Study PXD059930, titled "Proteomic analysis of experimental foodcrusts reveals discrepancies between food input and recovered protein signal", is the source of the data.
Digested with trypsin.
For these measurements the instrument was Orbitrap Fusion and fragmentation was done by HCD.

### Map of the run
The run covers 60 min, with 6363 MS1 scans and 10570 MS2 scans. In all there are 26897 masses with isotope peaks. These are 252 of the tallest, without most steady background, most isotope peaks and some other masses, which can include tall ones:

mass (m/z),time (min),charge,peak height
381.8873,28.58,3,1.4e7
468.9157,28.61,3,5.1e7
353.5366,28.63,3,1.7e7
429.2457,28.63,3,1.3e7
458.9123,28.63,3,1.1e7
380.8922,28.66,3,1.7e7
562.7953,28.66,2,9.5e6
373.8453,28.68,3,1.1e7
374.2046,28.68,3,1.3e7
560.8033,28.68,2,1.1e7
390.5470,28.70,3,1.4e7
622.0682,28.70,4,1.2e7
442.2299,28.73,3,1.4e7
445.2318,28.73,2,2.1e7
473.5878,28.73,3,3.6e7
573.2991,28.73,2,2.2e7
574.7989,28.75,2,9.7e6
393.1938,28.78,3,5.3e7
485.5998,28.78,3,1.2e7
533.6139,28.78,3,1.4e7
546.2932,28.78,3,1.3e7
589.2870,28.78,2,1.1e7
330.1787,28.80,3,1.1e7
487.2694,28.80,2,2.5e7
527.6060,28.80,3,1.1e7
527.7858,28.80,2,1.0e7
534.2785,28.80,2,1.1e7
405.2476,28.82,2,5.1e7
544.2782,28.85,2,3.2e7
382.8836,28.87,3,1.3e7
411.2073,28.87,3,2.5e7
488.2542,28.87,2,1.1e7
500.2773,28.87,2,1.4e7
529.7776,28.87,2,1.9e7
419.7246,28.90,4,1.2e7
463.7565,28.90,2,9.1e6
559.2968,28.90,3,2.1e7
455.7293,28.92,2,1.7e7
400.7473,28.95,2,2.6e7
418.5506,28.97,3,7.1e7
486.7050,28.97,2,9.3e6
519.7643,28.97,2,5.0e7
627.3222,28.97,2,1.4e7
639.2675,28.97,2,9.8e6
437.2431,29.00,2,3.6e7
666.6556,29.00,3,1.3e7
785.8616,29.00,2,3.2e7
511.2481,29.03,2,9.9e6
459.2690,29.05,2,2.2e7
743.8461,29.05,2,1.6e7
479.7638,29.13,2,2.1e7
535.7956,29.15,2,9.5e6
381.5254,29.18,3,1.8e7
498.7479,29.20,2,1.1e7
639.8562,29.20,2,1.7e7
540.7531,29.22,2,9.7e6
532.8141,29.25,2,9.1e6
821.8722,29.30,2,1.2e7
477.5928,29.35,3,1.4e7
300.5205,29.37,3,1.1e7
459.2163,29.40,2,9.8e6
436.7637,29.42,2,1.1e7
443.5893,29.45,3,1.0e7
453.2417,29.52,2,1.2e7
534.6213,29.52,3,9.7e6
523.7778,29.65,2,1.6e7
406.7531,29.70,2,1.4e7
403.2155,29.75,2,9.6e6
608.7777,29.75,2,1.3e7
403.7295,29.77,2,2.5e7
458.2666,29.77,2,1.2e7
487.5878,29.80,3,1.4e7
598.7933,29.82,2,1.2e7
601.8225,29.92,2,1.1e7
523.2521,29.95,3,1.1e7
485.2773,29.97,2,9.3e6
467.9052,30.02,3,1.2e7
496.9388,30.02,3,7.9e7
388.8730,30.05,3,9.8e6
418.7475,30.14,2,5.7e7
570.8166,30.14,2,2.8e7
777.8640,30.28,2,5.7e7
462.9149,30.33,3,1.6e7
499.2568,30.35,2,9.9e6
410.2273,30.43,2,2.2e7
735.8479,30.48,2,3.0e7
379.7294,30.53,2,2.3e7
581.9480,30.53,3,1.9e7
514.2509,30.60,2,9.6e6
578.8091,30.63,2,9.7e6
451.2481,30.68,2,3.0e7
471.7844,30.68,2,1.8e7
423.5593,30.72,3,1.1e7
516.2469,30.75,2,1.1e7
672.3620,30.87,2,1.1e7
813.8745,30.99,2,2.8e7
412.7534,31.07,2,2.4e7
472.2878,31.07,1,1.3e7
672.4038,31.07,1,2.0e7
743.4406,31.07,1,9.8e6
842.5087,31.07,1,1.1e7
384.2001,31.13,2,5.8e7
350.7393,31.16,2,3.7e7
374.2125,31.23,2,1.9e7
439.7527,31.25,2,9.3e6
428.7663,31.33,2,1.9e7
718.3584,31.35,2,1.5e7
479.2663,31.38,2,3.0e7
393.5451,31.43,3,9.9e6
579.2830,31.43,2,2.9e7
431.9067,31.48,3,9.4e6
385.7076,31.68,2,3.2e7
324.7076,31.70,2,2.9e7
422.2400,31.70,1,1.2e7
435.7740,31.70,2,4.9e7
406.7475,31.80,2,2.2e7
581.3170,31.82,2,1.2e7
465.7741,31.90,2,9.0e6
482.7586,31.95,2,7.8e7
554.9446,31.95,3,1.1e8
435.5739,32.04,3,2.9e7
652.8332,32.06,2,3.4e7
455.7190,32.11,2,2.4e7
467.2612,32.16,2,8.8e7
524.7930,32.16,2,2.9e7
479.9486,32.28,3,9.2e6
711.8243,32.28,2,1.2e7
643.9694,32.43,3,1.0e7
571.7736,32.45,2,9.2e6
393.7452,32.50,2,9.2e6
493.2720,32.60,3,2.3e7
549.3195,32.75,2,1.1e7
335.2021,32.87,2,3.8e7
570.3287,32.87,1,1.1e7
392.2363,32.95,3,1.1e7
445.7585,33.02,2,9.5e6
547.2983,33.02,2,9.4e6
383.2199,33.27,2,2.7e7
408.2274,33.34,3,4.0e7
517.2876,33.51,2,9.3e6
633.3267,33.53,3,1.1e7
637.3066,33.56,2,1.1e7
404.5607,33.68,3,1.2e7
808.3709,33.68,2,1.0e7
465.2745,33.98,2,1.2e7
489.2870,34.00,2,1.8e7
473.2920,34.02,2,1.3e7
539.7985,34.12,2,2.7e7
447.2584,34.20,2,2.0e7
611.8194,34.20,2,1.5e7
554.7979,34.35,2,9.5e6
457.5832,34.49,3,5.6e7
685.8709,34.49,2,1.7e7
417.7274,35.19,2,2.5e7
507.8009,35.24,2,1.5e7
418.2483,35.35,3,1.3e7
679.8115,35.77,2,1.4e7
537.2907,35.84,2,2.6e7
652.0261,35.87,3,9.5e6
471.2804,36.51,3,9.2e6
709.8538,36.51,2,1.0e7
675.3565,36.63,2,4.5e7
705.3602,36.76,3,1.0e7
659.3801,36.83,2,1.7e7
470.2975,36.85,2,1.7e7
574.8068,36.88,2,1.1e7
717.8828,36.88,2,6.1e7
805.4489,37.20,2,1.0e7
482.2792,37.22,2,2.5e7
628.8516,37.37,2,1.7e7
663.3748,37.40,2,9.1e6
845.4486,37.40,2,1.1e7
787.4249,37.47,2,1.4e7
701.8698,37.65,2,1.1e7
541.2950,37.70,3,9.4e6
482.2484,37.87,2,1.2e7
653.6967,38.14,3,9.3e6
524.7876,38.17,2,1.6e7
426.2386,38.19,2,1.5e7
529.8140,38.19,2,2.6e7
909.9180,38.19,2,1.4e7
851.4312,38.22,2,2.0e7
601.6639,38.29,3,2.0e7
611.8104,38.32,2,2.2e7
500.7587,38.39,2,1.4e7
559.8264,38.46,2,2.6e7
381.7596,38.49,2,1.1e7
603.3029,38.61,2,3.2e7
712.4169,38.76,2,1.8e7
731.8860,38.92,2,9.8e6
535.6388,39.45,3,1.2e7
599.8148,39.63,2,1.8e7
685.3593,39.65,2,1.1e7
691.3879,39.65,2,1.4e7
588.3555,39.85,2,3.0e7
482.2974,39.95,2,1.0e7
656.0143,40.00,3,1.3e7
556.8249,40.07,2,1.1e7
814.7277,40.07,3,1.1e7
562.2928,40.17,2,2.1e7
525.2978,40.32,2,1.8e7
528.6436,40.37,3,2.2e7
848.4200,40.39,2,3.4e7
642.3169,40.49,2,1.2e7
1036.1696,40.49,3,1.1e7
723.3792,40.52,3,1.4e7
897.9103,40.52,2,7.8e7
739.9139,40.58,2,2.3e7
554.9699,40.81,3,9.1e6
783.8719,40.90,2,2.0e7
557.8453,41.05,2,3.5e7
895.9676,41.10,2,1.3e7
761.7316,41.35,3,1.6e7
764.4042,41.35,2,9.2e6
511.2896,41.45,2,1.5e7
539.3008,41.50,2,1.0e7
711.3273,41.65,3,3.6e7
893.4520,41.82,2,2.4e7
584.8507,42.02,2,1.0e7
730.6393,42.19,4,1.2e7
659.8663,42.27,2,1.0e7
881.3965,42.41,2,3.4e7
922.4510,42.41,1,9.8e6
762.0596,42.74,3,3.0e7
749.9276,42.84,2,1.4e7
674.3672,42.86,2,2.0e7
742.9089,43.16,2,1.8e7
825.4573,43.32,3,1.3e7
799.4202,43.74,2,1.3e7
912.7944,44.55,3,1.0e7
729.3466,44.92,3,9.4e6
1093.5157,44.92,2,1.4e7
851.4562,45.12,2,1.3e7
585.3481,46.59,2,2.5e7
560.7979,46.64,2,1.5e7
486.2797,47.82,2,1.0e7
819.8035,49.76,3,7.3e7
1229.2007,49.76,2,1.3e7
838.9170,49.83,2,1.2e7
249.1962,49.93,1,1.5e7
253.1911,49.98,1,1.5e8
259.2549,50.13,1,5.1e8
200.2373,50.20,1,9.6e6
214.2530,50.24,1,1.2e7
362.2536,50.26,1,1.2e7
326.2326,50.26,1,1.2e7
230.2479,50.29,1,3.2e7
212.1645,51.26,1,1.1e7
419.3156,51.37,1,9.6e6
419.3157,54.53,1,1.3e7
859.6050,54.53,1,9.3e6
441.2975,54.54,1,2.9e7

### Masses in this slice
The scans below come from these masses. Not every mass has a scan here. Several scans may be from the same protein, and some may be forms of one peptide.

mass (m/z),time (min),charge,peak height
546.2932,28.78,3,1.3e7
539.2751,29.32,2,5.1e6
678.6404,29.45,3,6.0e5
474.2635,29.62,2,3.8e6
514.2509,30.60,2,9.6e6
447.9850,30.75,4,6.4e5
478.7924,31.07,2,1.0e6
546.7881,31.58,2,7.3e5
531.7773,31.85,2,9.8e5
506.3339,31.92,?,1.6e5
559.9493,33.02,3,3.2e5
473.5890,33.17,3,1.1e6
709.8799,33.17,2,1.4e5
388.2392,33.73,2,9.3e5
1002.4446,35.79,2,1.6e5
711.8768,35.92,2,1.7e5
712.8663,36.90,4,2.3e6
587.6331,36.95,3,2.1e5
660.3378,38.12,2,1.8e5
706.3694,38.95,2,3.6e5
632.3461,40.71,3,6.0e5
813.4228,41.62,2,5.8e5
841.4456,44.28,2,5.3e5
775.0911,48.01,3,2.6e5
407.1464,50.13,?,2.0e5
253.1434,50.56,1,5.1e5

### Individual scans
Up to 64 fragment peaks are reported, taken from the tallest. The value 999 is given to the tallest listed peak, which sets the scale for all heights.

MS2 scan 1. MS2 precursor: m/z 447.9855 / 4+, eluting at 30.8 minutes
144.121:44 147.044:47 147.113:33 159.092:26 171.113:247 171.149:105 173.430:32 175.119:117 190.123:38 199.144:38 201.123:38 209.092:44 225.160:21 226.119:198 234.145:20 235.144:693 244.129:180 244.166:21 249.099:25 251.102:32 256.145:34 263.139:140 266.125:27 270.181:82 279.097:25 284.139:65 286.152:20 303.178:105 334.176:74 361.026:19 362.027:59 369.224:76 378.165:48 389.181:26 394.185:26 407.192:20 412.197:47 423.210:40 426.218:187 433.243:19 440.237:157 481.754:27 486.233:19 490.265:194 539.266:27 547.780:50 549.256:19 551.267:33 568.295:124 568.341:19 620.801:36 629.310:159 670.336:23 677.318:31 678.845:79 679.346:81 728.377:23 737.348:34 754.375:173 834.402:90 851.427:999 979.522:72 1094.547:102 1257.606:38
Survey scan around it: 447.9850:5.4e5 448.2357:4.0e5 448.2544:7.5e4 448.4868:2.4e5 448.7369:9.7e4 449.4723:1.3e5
ID: YVAVVYDKPWQHQR (prob. 0.99)
Protein: Cystatin domain-containing protein (BVRB_8g184860, A0A0J8EMH9)
Fragment annotation:
- y6, 851.427
- a2, 235.144
- int(VA), 171.113
- y7 2+, 490.265
- y6 2+, 426.218
- int(DK), 244.129
- y5, 754.375
- y9 2+, 629.310
- y3, 440.237
- b2, 263.139
- y4, 568.295
- y1, 175.119
- y2, 303.178
- int(VV-CO), 171.149
- y8, 1094.547
- y6-NH3, 834.402
- int(VAV), 270.181
- y10 2+ 13C, 679.346
- y10 2+, 678.845
- b3, 334.176
- y7, 979.522
- int(PW), 284.139
- y8 2+, 547.780
- int(VYD), 378.165
- int(PWQ), 412.197
- y3-NH3, 423.210
- y9, 1257.606
- int(VV), 199.144
- y9-NH3 2+, 620.801
- y5-NH3, 737.348
- int(PW-CO), 256.145
- y4-NH3, 551.267
- int(YD-CO), 251.102
- int(PWQHQ), 677.318
- y8-NH3 2+, 539.266
- y7-NH3 2+, 481.754
- int(QH), 266.125
- imm(W), 159.092
- int(QHQ), 394.185
- int(YD), 279.097
- y10-NH3 2+, 670.336
- y11 2+, 728.377
- y2-NH3, 286.152
- int(YDK), 407.192
- int(PWQH), 549.256
- b4, 433.243

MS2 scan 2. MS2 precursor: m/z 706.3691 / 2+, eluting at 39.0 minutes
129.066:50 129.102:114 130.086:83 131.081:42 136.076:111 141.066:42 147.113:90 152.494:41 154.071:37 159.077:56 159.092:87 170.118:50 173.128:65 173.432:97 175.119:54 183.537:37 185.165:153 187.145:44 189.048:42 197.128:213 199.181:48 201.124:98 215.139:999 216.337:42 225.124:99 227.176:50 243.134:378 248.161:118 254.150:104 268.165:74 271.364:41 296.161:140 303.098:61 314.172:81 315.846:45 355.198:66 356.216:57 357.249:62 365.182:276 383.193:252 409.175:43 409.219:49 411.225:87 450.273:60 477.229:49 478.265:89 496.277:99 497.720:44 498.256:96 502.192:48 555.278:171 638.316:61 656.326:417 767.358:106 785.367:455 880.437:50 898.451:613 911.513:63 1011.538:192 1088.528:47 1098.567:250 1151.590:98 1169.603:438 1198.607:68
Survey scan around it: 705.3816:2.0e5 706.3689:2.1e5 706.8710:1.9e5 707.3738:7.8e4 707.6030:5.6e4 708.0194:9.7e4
ID: EIASLLETGSYTK (prob. 0.99)
Protein: PCI domain-containing protein (BVRB_005460, A0A0J8B3L8)
Fragment annotation:
- a2, 215.139
- y8, 898.451
- y7, 785.367
- y11, 1169.603
- y6, 656.326
- b2, 243.134
- b4-H2O, 383.193
- y10, 1098.567
- y9, 1011.538
- y5, 555.278
- b3-H2O, 296.161
- y2, 248.161
- y1-H2O, 129.102
- imm(Y), 136.076
- y7-H2O, 767.358
- b2-H2O, 225.124
- b5-H2O, 496.277
- int(SL), 201.124
- y11-H2O, 1151.590
- y4, 498.256
- y1, 147.113
- y3, 411.225
- y1-NH3, 130.086
- b3, 314.172
- int(SL-CO), 173.128
- y6-H2O, 638.316
- int(LLE), 356.216
- int(AS), 159.077
- y8-H2O, 880.437
- int(LL), 227.176
- int(LL-CO), 199.181
- int(TGSY), 409.175
- int(AS-H2O), 141.066
- int(AS-CO), 131.081

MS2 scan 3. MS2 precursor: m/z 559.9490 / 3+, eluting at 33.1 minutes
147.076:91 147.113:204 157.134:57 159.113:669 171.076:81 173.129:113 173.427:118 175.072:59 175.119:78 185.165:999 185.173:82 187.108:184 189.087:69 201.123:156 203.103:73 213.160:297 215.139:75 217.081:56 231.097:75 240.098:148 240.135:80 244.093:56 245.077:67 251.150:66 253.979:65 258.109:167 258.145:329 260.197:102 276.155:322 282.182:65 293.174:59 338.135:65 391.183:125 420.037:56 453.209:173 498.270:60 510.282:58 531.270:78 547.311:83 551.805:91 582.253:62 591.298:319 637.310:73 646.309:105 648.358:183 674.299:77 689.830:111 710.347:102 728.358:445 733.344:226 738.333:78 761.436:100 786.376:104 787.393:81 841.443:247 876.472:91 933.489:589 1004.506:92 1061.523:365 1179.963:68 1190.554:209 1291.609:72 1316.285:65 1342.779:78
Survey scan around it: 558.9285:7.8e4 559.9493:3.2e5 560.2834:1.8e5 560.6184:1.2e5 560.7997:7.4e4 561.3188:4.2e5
ID: VLSSTEGYIHSLDEK (prob. 0.99)
Protein: ATP citrate synthase (BVRB_3g059870, A0A0J8CPI6)
Fragment annotation:
- a2, 185.165
- y6, 728.358
- y9, 1061.523
- y2-H2O, 258.145
- y2, 276.155
- y5, 591.298
- b2, 213.160
- y7, 841.443
- y13 2+, 733.344
- y1, 147.113
- int(HSLD), 453.209
- int(LS), 201.123
- y3, 391.183
- int(LS-CO), 173.129
- y12 2+, 689.830
- y11 2+, 646.309
- y6-H2O, 710.347
- y8, 1004.506
- int(SS-CO), 147.076
- int(ST-H2O), 171.076
- y9 2+, 531.270
- int(TE), 231.097
- int(TE-CO), 203.103
- y11-H2O 2+, 637.310
- y11, 1291.609
- int(ST), 189.087
- int(DE), 245.077
- int(IH), 251.150
- b3-H2O, 282.182
- int(SS), 175.072
- int(DE-CO), 217.081

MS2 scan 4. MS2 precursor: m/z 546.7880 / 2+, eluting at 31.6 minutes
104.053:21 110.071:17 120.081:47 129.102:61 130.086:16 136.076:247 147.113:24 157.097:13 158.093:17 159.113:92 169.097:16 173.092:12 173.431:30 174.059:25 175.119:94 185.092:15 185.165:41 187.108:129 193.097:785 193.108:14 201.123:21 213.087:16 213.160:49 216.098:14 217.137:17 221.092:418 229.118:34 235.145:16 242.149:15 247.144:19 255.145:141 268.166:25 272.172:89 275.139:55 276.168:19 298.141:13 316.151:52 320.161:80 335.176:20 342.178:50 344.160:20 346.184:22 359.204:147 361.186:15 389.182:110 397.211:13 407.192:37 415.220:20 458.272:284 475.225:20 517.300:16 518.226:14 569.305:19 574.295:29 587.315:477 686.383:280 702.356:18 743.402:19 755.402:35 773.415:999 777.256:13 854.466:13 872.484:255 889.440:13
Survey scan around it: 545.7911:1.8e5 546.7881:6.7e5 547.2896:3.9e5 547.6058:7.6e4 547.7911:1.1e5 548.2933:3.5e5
ID: VGYSSDVLPR (prob. 0.70) / none of these (prob. 0.30)
Protein: Neuronal tyrosine-phosphorylated phosphoinositide-3-kinase adapter 2 (nyap2b, A0A1S3LV85, Salmo salar), if the peptide is right
Fragment annotation:
- y7, 773.415
- y6, 686.383
- imm(Y), 136.076
- y2-NH3, 255.145
- b4-H2O, 389.182
- y1, 175.119
- y2, 272.172
- b3, 320.161
- a2, 129.102
- b4, 407.192
- y7-H2O, 755.402
- int(SDVL), 415.220
- y1-NH3, 158.093
- b2, 157.097

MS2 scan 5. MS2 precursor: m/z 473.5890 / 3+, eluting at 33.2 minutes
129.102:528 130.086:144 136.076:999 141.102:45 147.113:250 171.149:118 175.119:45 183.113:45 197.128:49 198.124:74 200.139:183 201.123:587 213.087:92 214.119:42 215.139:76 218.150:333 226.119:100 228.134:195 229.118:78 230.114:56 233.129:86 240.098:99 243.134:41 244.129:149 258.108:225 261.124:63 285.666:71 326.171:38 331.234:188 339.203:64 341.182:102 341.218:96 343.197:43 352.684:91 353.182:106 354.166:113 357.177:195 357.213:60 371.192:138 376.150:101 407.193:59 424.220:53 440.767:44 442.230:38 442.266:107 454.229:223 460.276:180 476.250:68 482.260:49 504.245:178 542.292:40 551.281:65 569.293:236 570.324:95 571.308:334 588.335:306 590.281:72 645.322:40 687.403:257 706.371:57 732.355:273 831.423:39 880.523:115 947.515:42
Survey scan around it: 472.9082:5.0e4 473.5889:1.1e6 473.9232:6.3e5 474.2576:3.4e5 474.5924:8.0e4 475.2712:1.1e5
ID: DIKDPYVQEIAK (prob. 0.99)
Protein: Cystatin domain-containing protein (BVRB_8g184860, A0A0J8EMH9)
Fragment annotation:
- imm(Y), 136.076
- a2, 201.123
- y1-H2O, 129.102
- y5-NH3, 571.308
- y2, 218.150
- y5, 588.335
- b6, 732.355
- y6, 687.403
- y1, 147.113
- b5, 569.293
- int(QE), 258.108
- b4-H2O, 454.229
- int(VQ), 228.134
- int(VQE), 357.177
- y3, 331.234
- y2-H2O, 200.139
- y4, 460.276
- int(KDPY), 504.245
- int(KD), 244.129
- y1-NH3, 130.086
- int(QEI), 371.192
- y4-H2O, 442.266
- int(QEI-H2O), 353.182
- int(KDP), 341.182
- int(DPY), 376.150
- int(QE-H2O), 240.098
- y5-H2O, 570.324
- int(DP), 213.087
- int(PY-CO), 233.129
- b2, 229.118
- int(EI-CO), 215.139
- y5-H2O 2+, 285.666
- b5-H2O, 551.281
- b3-H2O, 339.203
- int(PY), 261.124
- b3, 357.213
- int(QE-CO), 230.114
- y8, 947.515
- int(EI), 243.134
- b7, 831.423
- int(QEIA), 442.230

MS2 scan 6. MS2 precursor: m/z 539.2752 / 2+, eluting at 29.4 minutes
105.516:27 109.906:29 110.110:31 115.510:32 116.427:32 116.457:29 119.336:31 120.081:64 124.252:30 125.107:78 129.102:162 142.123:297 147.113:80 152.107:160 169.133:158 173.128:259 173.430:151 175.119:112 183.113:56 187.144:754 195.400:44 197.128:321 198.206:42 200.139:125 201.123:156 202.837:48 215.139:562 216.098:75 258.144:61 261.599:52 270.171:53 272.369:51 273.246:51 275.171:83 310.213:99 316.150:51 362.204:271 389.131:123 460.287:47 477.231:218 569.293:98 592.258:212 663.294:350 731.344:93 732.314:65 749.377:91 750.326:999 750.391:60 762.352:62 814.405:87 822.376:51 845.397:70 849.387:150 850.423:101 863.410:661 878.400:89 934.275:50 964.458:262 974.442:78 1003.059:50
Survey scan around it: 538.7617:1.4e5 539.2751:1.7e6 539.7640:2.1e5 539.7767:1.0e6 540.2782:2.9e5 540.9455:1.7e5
ID: LTLSADDSQK (prob. 0.99)
Protein: Cystatin domain-containing protein (BVRB_8g184860, A0A0J8EMH9)
Fragment annotation:
- y7, 750.326
- a2, 187.144
- y8, 863.410
- b2, 215.139
- y6, 663.294
- b2-H2O, 197.128
- y3, 362.204
- y9, 964.458
- int(LS-CO), 173.128
- y4, 477.231
- y5, 592.258
- y1-H2O, 129.102
- int(LS), 201.123
- int(SADD), 389.131
- b3-H2O, 310.213
- y2, 275.171
- y1, 147.113
- int(SQ), 216.098
- y8-H2O, 845.397
- y7-H2O, 732.314
- y2-NH3, 258.144
- int(LS-H2O), 183.113

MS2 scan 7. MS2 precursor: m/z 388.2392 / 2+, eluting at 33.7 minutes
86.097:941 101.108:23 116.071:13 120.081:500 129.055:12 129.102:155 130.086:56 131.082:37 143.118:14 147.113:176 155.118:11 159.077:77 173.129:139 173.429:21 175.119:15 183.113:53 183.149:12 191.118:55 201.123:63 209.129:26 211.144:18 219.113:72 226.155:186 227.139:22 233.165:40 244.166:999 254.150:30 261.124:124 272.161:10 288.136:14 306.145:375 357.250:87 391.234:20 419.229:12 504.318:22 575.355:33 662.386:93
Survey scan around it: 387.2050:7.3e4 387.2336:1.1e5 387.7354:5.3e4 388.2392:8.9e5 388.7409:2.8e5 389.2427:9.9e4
ID: ISAFLPK (prob. 0.99)
Protein: PCI domain-containing protein (BVRB_005460, A0A0J8B3L8)
Fragment annotation:
- y2, 244.166
- imm(L/I), 86.097
- imm(F), 120.081
- int(SAF), 306.145
- y2-H2O, 226.155
- y1, 147.113
- y1-H2O, 129.102
- a2, 173.129
- y6, 662.386
- y3, 357.250
- int(SA), 159.077
- int(AF), 219.113
- b2, 201.123
- y1-NH3, 130.086
- int(AF-CO), 191.118
- b2-H2O, 183.113
- int(SA-CO), 131.082
- y5, 575.355
- b3-H2O, 254.150
- imm(K), 101.108
- y4, 504.318
- y2-NH3, 227.139
- a4, 391.234
- int(LP), 211.144
- int(SAF-H2O), 288.136
- int(LP-CO), 183.149
- b4, 419.229
- b3, 272.161

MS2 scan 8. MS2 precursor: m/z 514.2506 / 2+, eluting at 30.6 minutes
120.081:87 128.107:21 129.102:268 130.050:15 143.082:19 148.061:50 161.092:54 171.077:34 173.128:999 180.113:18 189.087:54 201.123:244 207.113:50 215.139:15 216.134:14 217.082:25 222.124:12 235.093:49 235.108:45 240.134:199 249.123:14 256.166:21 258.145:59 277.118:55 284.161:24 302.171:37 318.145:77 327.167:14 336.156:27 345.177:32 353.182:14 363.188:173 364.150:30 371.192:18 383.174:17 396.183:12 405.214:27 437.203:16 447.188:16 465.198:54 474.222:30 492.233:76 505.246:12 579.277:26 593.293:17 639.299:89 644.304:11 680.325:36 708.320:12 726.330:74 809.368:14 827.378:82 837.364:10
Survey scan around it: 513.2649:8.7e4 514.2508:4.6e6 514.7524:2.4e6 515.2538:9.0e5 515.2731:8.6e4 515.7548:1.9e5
ID: SLTSFEKSE (prob. 0.99)
Protein: Cystatin domain-containing protein (BVRB_8g184860, A0A0J8EMH9)
Fragment annotation:
- a2, 173.128
- b2, 201.123
- int(EK-H2O), 240.134
- y3, 363.188
- y5, 639.299
- imm(F), 120.081
- y7, 827.378
- int(TSF-H2O), 318.145
- y4, 492.233
- y6, 726.330
- int(EK), 258.145
- int(FE), 277.118
- int(TS), 189.087
- int(TSFE), 465.198
- int(TS-CO), 161.092
- y1, 148.061
- int(SF-CO), 207.113
- y2, 235.093
- int(SF), 235.108
- b3, 302.171
- int(TS-H2O), 171.077
- y3-H2O, 345.177
- int(SFE), 364.150
- y4-H2O, 474.222
- int(TSF), 336.156
- int(FEK), 405.214
- y2-H2O, 217.082
- b3-H2O, 284.161
- b4-H2O, 371.192
- int(LT), 215.139
- y1-H2O, 130.050
- y7-H2O, 809.368
- int(FE-CO), 249.123
- int(KS), 216.134
- y6-H2O, 708.320
- precursor-H2O 2+, 505.246

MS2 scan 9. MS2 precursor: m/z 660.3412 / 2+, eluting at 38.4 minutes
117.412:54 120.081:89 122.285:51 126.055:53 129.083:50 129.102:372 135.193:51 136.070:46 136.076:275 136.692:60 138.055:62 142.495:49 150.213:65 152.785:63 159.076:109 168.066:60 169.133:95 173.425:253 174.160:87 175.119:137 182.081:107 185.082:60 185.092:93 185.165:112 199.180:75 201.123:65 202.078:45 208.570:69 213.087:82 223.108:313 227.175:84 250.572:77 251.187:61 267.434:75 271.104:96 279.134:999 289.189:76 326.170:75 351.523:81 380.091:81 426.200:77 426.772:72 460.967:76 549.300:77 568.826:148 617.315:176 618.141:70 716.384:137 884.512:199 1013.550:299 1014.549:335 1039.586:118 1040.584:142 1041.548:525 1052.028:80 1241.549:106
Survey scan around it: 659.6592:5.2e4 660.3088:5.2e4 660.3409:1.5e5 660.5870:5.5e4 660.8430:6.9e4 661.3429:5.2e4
ID: unknown

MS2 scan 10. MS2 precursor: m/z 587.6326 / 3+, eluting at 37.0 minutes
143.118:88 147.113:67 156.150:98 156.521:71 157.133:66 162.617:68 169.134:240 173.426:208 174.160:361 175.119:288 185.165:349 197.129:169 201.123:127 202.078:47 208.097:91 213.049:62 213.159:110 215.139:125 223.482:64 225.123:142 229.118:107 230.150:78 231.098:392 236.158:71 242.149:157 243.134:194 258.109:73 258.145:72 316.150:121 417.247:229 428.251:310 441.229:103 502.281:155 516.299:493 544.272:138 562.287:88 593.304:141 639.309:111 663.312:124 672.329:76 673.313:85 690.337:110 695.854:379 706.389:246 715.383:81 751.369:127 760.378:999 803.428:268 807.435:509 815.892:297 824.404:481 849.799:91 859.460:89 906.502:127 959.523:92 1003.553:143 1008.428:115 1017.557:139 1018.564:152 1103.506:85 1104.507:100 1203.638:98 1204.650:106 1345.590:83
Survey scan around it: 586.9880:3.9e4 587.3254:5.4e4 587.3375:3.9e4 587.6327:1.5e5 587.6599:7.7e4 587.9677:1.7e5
ID: LQELLRESEMDLER (prob. 0.98)
Protein: Thioredoxin-like fold domain-containing protein (BVRB_7g179520, A0A0J8BAM8)
Fragment annotation:
- y12 2+, 760.378
- y13 2+, 824.404
- y11 2+, 695.854
- y13-NH3 2+, 815.892
- y1, 175.119
- y3, 417.247
- b2, 242.149
- b2-NH3, 225.123
- y12-H2O 2+, 751.369
- y5, 663.312
- y8, 1008.428
- y10 2+, 639.309

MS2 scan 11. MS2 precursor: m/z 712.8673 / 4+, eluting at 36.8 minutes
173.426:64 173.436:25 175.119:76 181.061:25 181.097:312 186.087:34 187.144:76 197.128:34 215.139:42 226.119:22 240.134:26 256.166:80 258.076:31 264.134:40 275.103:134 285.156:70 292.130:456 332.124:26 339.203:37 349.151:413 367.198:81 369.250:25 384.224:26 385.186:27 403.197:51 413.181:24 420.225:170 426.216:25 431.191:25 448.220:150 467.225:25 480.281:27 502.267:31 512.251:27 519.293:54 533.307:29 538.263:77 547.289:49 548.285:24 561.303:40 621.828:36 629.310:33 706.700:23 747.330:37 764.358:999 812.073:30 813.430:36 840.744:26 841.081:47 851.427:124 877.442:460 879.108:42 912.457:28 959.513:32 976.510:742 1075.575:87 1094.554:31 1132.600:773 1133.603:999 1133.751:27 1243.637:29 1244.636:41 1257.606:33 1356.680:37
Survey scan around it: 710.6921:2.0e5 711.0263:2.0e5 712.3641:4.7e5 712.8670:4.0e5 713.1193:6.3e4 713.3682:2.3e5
ID: LTLSADDSQKYVAVVYDKPWQHQR via the M+1 peak (prob. 0.90)
Protein: Cystatin domain-containing protein (BVRB_8g184860, A0A0J8EMH9)
Fragment annotation:
- y6, 851.427
- a2, 187.144
- y1, 175.119
- y21 3+ 13C, 841.081
- b2, 215.139
- y10, 1356.680
- y13 2+, 813.430
- b2-H2O, 197.128
- y9, 1257.606
- y9 2+, 629.310
- y8, 1094.554
- y21 3+, 840.744
- y6 2+, 426.216

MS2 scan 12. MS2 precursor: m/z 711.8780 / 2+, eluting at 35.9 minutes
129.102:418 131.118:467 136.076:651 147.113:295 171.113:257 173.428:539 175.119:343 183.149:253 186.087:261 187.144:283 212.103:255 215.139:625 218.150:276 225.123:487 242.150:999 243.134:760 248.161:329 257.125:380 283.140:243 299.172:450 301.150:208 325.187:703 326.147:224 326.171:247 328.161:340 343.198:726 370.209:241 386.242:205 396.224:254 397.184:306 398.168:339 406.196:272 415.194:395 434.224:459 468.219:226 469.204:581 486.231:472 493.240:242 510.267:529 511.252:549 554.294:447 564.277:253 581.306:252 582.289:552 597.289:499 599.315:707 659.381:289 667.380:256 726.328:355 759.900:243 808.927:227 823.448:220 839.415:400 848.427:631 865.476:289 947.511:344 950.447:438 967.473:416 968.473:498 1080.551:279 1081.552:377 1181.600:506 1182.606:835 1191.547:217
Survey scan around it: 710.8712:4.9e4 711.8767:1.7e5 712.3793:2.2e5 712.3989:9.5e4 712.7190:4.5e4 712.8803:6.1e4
ID: IQTIQLEYTDAK (prob. 0.99)
Protein: PCI domain-containing protein (BVRB_005460, A0A0J8B3L8)
Fragment annotation:
- b2, 242.150
- b3, 343.198
- b3-H2O, 325.187
- imm(Y), 136.076
- y10, 1181.600
- y5, 597.289
- y8 13C, 968.473
- b2-NH3, 225.123
- y4, 434.224
- y8-NH3, 950.447
- y1-H2O, 129.102
- y8, 967.473
- y7, 839.415
- y9 13C, 1081.552
- y6, 726.328
- y1, 147.113
- y9, 1080.551
- y2, 218.150
- int(LEY), 406.196
- b3-NH3, 326.171

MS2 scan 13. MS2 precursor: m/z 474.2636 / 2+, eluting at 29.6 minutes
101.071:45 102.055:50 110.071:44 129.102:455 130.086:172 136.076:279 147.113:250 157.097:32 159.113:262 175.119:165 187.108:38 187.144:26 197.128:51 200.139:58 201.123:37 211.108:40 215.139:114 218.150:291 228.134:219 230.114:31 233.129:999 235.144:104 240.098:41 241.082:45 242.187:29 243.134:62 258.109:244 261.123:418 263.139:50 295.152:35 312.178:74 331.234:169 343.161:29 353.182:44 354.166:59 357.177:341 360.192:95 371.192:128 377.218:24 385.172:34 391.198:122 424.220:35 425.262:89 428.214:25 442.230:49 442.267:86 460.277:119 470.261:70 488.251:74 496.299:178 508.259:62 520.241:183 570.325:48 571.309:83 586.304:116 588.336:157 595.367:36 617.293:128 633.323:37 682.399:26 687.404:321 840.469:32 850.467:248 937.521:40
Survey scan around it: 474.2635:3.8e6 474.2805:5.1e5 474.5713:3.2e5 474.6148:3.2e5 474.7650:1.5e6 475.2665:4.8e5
Compared with scan 5, this peptide measures about 471.23 Da lighter. Recurring here: that scan's y1, y2, y3, y4, y5 and y6. Moved by the same mass: that scan's b6 to 261.123 (b2 here), b7 to 360.192 (b3 here).
ID: PYVQEIAK (prob. 0.99)
Protein: Cystatin domain-containing protein (BVRB_8g184860, A0A0J8EMH9)
Fragment annotation:
- a2, 233.129
- y1-H2O, 129.102
- b2, 261.123
- int(VQE), 357.177
- y6, 687.404
- y2, 218.150
- imm(Y), 136.076
- y1, 147.113
- y7, 850.467
- int(QE), 258.109
- int(VQ), 228.134
- int(YVQE), 520.241
- y1-NH3, 130.086
- y3, 331.234
- y5, 588.336
- b5, 617.293
- int(QEI), 371.192
- int(YVQ), 391.198
- y4, 460.277
- int(EI-CO), 215.139
- int(YV-CO), 235.144
- b3, 360.192
- y4-H2O, 442.267
- y5-NH3, 571.309
- b4, 488.251
- int(VQEI), 470.261
- int(EI), 243.134
- y2-H2O, 200.139
- imm(E), 102.055
- int(YV), 263.139
- int(QEIA), 442.230
- y5-H2O, 570.325
- imm(Q), 101.071
- int(QEI-H2O), 353.182
- int(QE-H2O), 240.098
- y2-NH3, 201.123
- int(QE-CO), 230.114

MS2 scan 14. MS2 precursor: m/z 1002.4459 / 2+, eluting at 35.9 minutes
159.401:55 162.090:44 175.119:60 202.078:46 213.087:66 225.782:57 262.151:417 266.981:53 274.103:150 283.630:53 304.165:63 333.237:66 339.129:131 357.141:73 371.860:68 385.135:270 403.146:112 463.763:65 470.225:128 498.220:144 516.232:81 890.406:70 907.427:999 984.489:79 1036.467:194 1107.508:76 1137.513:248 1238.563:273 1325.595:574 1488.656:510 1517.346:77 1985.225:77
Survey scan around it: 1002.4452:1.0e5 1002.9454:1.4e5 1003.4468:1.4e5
ID: ETGDIYSTTEPQSAFDSR (prob. 0.99)
Protein: PCI domain-containing protein (BVRB_005460, A0A0J8B3L8)
Fragment annotation:
- y8, 907.427
- y12, 1325.595
- y13, 1488.656
- y2, 262.151
- y11, 1238.563
- b4-H2O, 385.135
- y10, 1137.513
- y9, 1036.467
- int(TGD), 274.103
- b5-H2O, 498.220
- b4, 403.146
- b5, 516.232
- y8-NH3, 890.406
- b2-H2O, 213.087
- y1, 175.119

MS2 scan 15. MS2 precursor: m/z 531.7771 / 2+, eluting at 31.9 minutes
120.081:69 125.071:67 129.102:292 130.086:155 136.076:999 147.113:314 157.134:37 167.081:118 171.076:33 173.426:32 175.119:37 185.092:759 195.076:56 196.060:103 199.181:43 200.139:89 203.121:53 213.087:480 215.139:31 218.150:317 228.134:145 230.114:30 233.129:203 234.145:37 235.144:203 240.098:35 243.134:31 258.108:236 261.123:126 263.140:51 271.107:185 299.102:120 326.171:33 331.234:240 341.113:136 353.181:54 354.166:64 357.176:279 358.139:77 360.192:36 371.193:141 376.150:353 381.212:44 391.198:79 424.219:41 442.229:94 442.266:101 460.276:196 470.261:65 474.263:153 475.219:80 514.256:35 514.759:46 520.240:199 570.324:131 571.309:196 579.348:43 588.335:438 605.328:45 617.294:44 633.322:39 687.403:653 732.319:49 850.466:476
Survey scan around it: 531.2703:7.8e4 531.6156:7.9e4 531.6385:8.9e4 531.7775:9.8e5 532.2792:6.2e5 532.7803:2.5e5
Relative to scan 13, the neutral mass is about 115.03 Da heavier. Recurring here: that scan's y1, y2, y3, y4, y5, y6 and y7. Shifted by that mass: that scan's b2 to 376.150 (b3 here), b3 to 475.219 (b4 here), b5 to 732.319 (b6 here).
ID: DPYVQEIAK (prob. 0.99)
Protein: Cystatin domain-containing protein (BVRB_8g184860, A0A0J8EMH9)
Fragment annotation:
- imm(Y), 136.076
- a2, 185.092
- y6, 687.403
- b2, 213.087
- y7, 850.466
- y5, 588.335
- b3, 376.150
- y2, 218.150
- y1, 147.113
- y1-H2O, 129.102
- int(VQE), 357.176
- y3, 331.234
- int(QE), 258.108
- int(YV-CO), 235.144
- int(PY-CO), 233.129
- int(YVQE), 520.240
- y5-NH3, 571.309
- y4, 460.276
- y1-NH3, 130.086
- y8 2+, 474.263
- int(VQ), 228.134
- int(QEI), 371.193
- y5-H2O, 570.324
- int(PY), 261.123
- y4-H2O, 442.266
- int(QEIA), 442.229
- y2-H2O, 200.139
- b4, 475.219
- int(YVQ), 391.198
- b3-H2O, 358.139
- int(VQEI), 470.261
- b2-H2O, 195.076
- int(QEI-H2O), 353.181
- int(YV), 263.140
- b6, 732.319
- int(PYVQE), 617.294
- int(PYV), 360.192
- int(QE-H2O), 240.098
- int(EI), 243.134
- int(EI-CO), 215.139
- int(QE-CO), 230.114

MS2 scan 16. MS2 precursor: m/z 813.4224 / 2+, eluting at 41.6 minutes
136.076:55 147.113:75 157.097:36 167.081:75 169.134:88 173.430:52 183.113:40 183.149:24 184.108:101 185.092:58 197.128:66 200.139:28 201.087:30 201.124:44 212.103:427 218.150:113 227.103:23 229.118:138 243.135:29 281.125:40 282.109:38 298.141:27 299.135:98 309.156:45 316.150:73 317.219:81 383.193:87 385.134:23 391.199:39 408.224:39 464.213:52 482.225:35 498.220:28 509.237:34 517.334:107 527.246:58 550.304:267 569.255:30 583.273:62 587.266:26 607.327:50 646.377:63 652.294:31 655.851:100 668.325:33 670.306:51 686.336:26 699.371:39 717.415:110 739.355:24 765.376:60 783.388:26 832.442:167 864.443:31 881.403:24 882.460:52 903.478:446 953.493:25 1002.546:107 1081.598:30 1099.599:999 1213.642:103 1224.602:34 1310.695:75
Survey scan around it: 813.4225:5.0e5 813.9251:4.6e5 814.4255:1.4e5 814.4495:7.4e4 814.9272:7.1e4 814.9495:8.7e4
ID: LDSPNPVADAESIVAK (prob. 0.99)
Protein: PCI domain-containing protein (BVRB_005460, A0A0J8B3L8)
Fragment annotation:
- y11, 1099.599
- y9, 903.478
- int(PN), 212.103
- y11 2+, 550.304
- y8, 832.442
- b2, 229.118
- y2, 218.150
- y7, 717.415
- y5, 517.334
- y10, 1002.546
- y12, 1213.642
- int(PN-CO), 184.108
- y13 2+, 655.851
- int(SPN), 299.135
- int(PV-CO), 169.134
- int(PVAD), 383.193
- y3, 317.219
- y1, 147.113
- y13, 1310.695
- int(SP-H2O), 167.081
- b3, 316.150
- int(PV), 197.128
- y6, 646.377
- int(PVADAE), 583.273
- int(SP), 185.092
- b5, 527.246
- y12 2+, 607.327
- int(PNP), 309.156
- a2, 201.124
- int(SPN-H2O), 281.125
- int(PNPV), 408.224
- y14 2+, 699.371
- int(SP-CO), 157.097
- b5-H2O, 509.237
- y11-H2O, 1081.598
- int(AE), 201.087
- y2-H2O, 200.139
- b3-H2O, 298.141

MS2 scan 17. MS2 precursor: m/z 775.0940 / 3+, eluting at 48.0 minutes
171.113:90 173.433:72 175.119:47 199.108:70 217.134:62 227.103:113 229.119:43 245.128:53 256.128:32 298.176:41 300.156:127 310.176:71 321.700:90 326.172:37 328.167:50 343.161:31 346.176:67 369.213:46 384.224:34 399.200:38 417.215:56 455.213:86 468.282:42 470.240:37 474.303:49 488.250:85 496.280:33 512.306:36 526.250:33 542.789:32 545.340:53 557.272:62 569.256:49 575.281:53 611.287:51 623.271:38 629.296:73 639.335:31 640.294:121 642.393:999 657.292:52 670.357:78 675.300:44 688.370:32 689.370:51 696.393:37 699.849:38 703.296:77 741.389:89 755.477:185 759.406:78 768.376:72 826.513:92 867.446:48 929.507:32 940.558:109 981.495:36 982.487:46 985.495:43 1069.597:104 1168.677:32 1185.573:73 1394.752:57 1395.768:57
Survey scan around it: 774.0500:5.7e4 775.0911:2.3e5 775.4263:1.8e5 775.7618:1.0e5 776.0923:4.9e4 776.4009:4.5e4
ID: AVPFTAASIAPEVENAIPASLVR (prob. 0.99)
Protein: Glycine cleavage system P protein (BVRB_012000, A0A0J8B5Q5)
Fragment annotation:
- y6, 642.393
- y7, 755.477
- int(PEVENA), 640.294
- int(PE), 227.103
- y9, 940.558
- y10, 1069.597
- y8, 826.513
- y6 2+, 321.700
- b2, 171.113
- int(PEVE), 455.213
- int(PFTAA), 488.250
- int(PE-CO), 199.108
- int(PFT), 346.176
- int(PF-CO), 217.134
- y13, 1394.752
- int(PFTA), 417.215
- int(PFTAAS), 575.281
- int(PF), 245.128
- y5, 545.340
- y13-NH3 2+, 689.370
- int(PFT-H2O), 328.167
- y4, 474.303
- int(PEVEN), 569.256
- y1, 175.119
- int(SIAP), 369.213
- int(EV), 229.119
- int(PASLV), 468.282
- int(PEV), 326.172
- y11, 1168.677
- b10, 929.507
- int(PAS), 256.128
- int(VEN), 343.161

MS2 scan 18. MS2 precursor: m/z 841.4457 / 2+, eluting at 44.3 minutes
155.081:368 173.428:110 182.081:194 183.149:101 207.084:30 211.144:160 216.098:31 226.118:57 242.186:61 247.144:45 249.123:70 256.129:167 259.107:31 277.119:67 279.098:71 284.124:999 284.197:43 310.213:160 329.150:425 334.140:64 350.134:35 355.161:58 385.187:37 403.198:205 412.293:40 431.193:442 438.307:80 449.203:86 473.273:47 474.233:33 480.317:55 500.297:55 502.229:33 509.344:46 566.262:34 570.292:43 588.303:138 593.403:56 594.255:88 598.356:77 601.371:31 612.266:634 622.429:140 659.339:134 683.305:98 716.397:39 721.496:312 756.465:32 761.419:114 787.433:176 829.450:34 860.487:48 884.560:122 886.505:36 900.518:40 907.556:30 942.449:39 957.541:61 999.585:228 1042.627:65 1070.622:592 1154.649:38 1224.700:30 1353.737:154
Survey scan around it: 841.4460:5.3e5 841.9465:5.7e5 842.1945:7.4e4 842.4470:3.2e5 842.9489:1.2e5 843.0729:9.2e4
ID: LGLKPIVYDAPGEFY (prob. 0.99)
Protein: Thioredoxin-like fold domain-containing protein (BVRB_7g179520, A0A0J8BAM8)
Fragment annotation:
- int(DAP), 284.124
- y5, 612.266
- b10, 1070.622
- int(PGEF), 431.193
- y2, 329.150
- b7, 721.496
- b9, 999.585
- y1, 182.081
- int(PIV), 310.213
- b13, 1353.737
- b6, 622.429
- int(PIVYD), 588.303
- int(PIVYDA), 659.339
- b8, 884.560
- y6, 683.305
- y5-H2O, 594.255
- int(VYDA), 449.203
- int(KPIV), 438.307
- a10, 1042.627
- int(GEF), 334.140
- int(APGE), 355.161
- int(APG), 226.118
- b9 2+, 500.297
- int(PIVY), 473.273
- b5, 509.344
- b3, 284.197
- b4, 412.293
- int(YDA), 350.134
- b12, 1224.700

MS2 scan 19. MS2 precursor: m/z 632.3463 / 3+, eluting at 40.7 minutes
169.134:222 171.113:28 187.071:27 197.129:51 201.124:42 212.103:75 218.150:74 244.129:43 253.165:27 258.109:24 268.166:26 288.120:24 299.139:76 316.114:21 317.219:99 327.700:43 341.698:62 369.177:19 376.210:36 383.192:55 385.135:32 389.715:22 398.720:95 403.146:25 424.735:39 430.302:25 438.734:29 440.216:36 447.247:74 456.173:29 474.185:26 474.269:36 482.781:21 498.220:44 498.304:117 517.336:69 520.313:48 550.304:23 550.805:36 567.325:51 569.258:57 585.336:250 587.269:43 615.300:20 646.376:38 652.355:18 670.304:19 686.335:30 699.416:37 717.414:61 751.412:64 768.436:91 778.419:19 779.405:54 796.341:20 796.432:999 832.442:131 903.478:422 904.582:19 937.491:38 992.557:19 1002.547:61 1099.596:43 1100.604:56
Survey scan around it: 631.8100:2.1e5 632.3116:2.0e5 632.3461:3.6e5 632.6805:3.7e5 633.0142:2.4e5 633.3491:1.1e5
Compared with scan 16, the neutral mass is about 269.19 Da heavier. The peaks in common include scan 16's y5, y6, y7, y8, y9, y10, y11 and y11 2+. Moved by the same mass: scan 16's b2 to 498.304 (b4 here), b3 to 585.336 (b5 here), b5 to 796.432 (b7 here).
ID: LRLDSPNPVADAESIVAK (prob. 0.99)
Protein: PCI domain-containing protein (BVRB_005460, A0A0J8B3L8)
Fragment annotation:
- b7, 796.432
- y9, 903.478
- b5, 585.336
- int(PV-CO), 169.134
- y8, 832.442
- b4, 498.304
- y3, 317.219
- b7 2+, 398.720
- a7, 768.436
- int(PN), 212.103
- b8 2+, 447.247
- y2, 218.150
- y5, 517.336
- b6 2+, 341.698
- y7, 717.414
- y10, 1002.547
- y11 13C, 1100.604
- int(PVAD), 383.192
- b7-NH3, 779.405
- int(PV), 197.129
- b5-H2O, 567.325
- y11, 1099.596
- y2-NH3, 201.124
- y6, 646.376
- b8-NH3 2+, 438.734
- int(VA), 171.113
- b2-NH3, 253.165
- int(AD), 187.071
- int(PVA), 268.166
- int(DAES), 403.146
- y4, 430.302
- int(ADA), 258.109
- int(AES), 288.120
- y11 2+, 550.304
- b7-H2O 2+, 389.715
- int(DAE), 316.114
- b7-H2O, 778.419
- b9, 992.557

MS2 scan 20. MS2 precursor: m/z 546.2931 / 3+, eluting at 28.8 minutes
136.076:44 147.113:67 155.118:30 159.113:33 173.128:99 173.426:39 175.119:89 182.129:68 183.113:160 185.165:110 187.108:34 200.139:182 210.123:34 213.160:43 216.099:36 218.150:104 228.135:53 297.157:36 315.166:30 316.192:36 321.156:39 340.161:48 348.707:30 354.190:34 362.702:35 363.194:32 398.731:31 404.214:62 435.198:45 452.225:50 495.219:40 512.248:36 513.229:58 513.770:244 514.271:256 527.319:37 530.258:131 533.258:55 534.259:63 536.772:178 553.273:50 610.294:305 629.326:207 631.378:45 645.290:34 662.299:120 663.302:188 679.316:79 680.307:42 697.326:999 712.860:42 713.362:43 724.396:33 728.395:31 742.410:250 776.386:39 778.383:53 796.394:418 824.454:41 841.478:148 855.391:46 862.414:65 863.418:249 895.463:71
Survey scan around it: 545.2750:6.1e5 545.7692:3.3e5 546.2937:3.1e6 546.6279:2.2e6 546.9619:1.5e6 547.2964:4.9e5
ID: IVKGESQVVSGTNYR (prob. 0.99)
Protein: Cystatin domain-containing protein (BVRB_8g184860, A0A0J8EMH9)
Fragment annotation:
- y6, 697.326
- y7, 796.394
- y5, 610.294
- b7, 742.410
- int(QV-CO), 200.139
- b8, 841.478
- a2, 185.165
- y1, 175.119
- y6-H2O, 679.316
- y8, 895.463
- y7-H2O, 778.383
- int(QV), 228.135
- y4, 553.273
- y3, 452.225
- y6-H2O 2+, 340.161
- y3-NH3, 435.198
- imm(Y), 136.076
- b2, 213.160
- y13 2+ 13C, 713.362
- y6-NH3, 680.307
- y13 2+, 712.860
- b8-NH3, 824.454
- y2-NH3, 321.156
- b5, 527.319
- int(SQ), 216.099
- int(KGE-H2O), 297.157
- b7-H2O 2+, 362.702
- int(VS), 187.108
- b7-H2O, 724.396
- int(VS-CO), 159.113
- b7-NH3 2+, 363.194
- int(KGE), 315.166

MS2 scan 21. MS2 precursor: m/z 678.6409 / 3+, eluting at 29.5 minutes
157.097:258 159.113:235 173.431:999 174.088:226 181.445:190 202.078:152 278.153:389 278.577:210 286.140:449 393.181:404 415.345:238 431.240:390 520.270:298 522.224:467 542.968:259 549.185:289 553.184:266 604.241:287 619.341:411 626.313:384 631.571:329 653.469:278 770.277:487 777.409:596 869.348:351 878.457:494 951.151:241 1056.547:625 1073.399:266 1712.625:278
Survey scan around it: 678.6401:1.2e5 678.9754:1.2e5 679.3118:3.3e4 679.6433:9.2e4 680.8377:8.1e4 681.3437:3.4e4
ID: GGEHEMEVDTATSAVQTSGK (prob. 0.90)
Protein: PCI domain-containing protein (BVRB_005460, A0A0J8B3L8)
Fragment annotation:
- y8, 777.409
- y9, 878.457
- b7, 770.277
- y6, 619.341
- b8, 869.348
- y5, 520.270

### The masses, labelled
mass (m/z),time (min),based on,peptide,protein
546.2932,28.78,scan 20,IVKGESQVVSGTNYR,Cystatin domain-containing protein (A0A0J8EMH9)
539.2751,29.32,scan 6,LTLSADDSQK,Cystatin domain-containing protein (A0A0J8EMH9)
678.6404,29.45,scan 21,GGEHEMEVDTATSAVQTSGK,PCI domain-containing protein (A0A0J8B3L8)
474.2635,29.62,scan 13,PYVQEIAK,Cystatin domain-containing protein (A0A0J8EMH9)
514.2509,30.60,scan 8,SLTSFEKSE,Cystatin domain-containing protein (A0A0J8EMH9)
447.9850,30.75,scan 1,YVAVVYDKPWQHQR,Cystatin domain-containing protein (A0A0J8EMH9)
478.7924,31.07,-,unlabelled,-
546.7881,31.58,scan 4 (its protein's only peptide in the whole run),VGYSSDVLPR (uncertain),"nyap2b, if the peptide is right (rests on one peptide)"
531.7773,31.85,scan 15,DPYVQEIAK,Cystatin domain-containing protein (A0A0J8EMH9)
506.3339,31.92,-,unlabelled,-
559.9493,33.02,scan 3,VLSSTEGYIHSLDEK,ATP citrate synthase (A0A0J8CPI6)
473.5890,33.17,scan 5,DIKDPYVQEIAK,Cystatin domain-containing protein (A0A0J8EMH9)
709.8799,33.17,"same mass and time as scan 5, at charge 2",DIKDPYVQEIAK,Cystatin domain-containing protein (A0A0J8EMH9)
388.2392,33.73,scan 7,ISAFLPK,PCI domain-containing protein (A0A0J8B3L8)
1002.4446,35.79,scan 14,ETGDIYSTTEPQSAFDSR,PCI domain-containing protein (A0A0J8B3L8)
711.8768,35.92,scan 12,IQTIQLEYTDAK,PCI domain-containing protein (A0A0J8B3L8)
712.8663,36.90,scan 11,LTLSADDSQKYVAVVYDKPWQHQR via the M+1 peak,Cystatin domain-containing protein (A0A0J8EMH9)
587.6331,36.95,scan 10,LQELLRESEMDLER,Thioredoxin-like fold domain-containing protein (A0A0J8BAM8)
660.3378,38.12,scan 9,unlabelled,-
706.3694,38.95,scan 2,EIASLLETGSYTK,PCI domain-containing protein (A0A0J8B3L8)
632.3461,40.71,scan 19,LRLDSPNPVADAESIVAK,PCI domain-containing protein (A0A0J8B3L8)
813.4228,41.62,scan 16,LDSPNPVADAESIVAK,PCI domain-containing protein (A0A0J8B3L8)
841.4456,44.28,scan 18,LGLKPIVYDAPGEFY,Thioredoxin-like fold domain-containing protein (A0A0J8BAM8)
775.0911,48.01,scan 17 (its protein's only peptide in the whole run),AVPFTAASIAPEVENAIPASLVR,Glycine cleavage system P protein (A0A0J8B5Q5) (rests on one peptide)
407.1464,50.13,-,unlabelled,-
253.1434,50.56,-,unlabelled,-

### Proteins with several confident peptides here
- Scans 1, 5, 6, 8, 11, 13, 15 and 20: 8 peptides of Cystatin domain-containing protein (BVRB_8g184860, A0A0J8EMH9). These scans cover residues 37-48 and 67-114 of its 114 residues.
- Scans 2, 7, 12, 14, 16, 19 and 21: 7 peptides of PCI domain-containing protein (BVRB_005460, A0A0J8B3L8). These scans cover residues 30-42, 84-110, 248-259, 378-395 and 417-434 of its 487 residues.
- Scans 10 and 18: 2 peptides of Thioredoxin-like fold domain-containing protein (BVRB_7g179520, A0A0J8BAM8). These scans cover residues 185-198 and 780-794 of its 794 residues.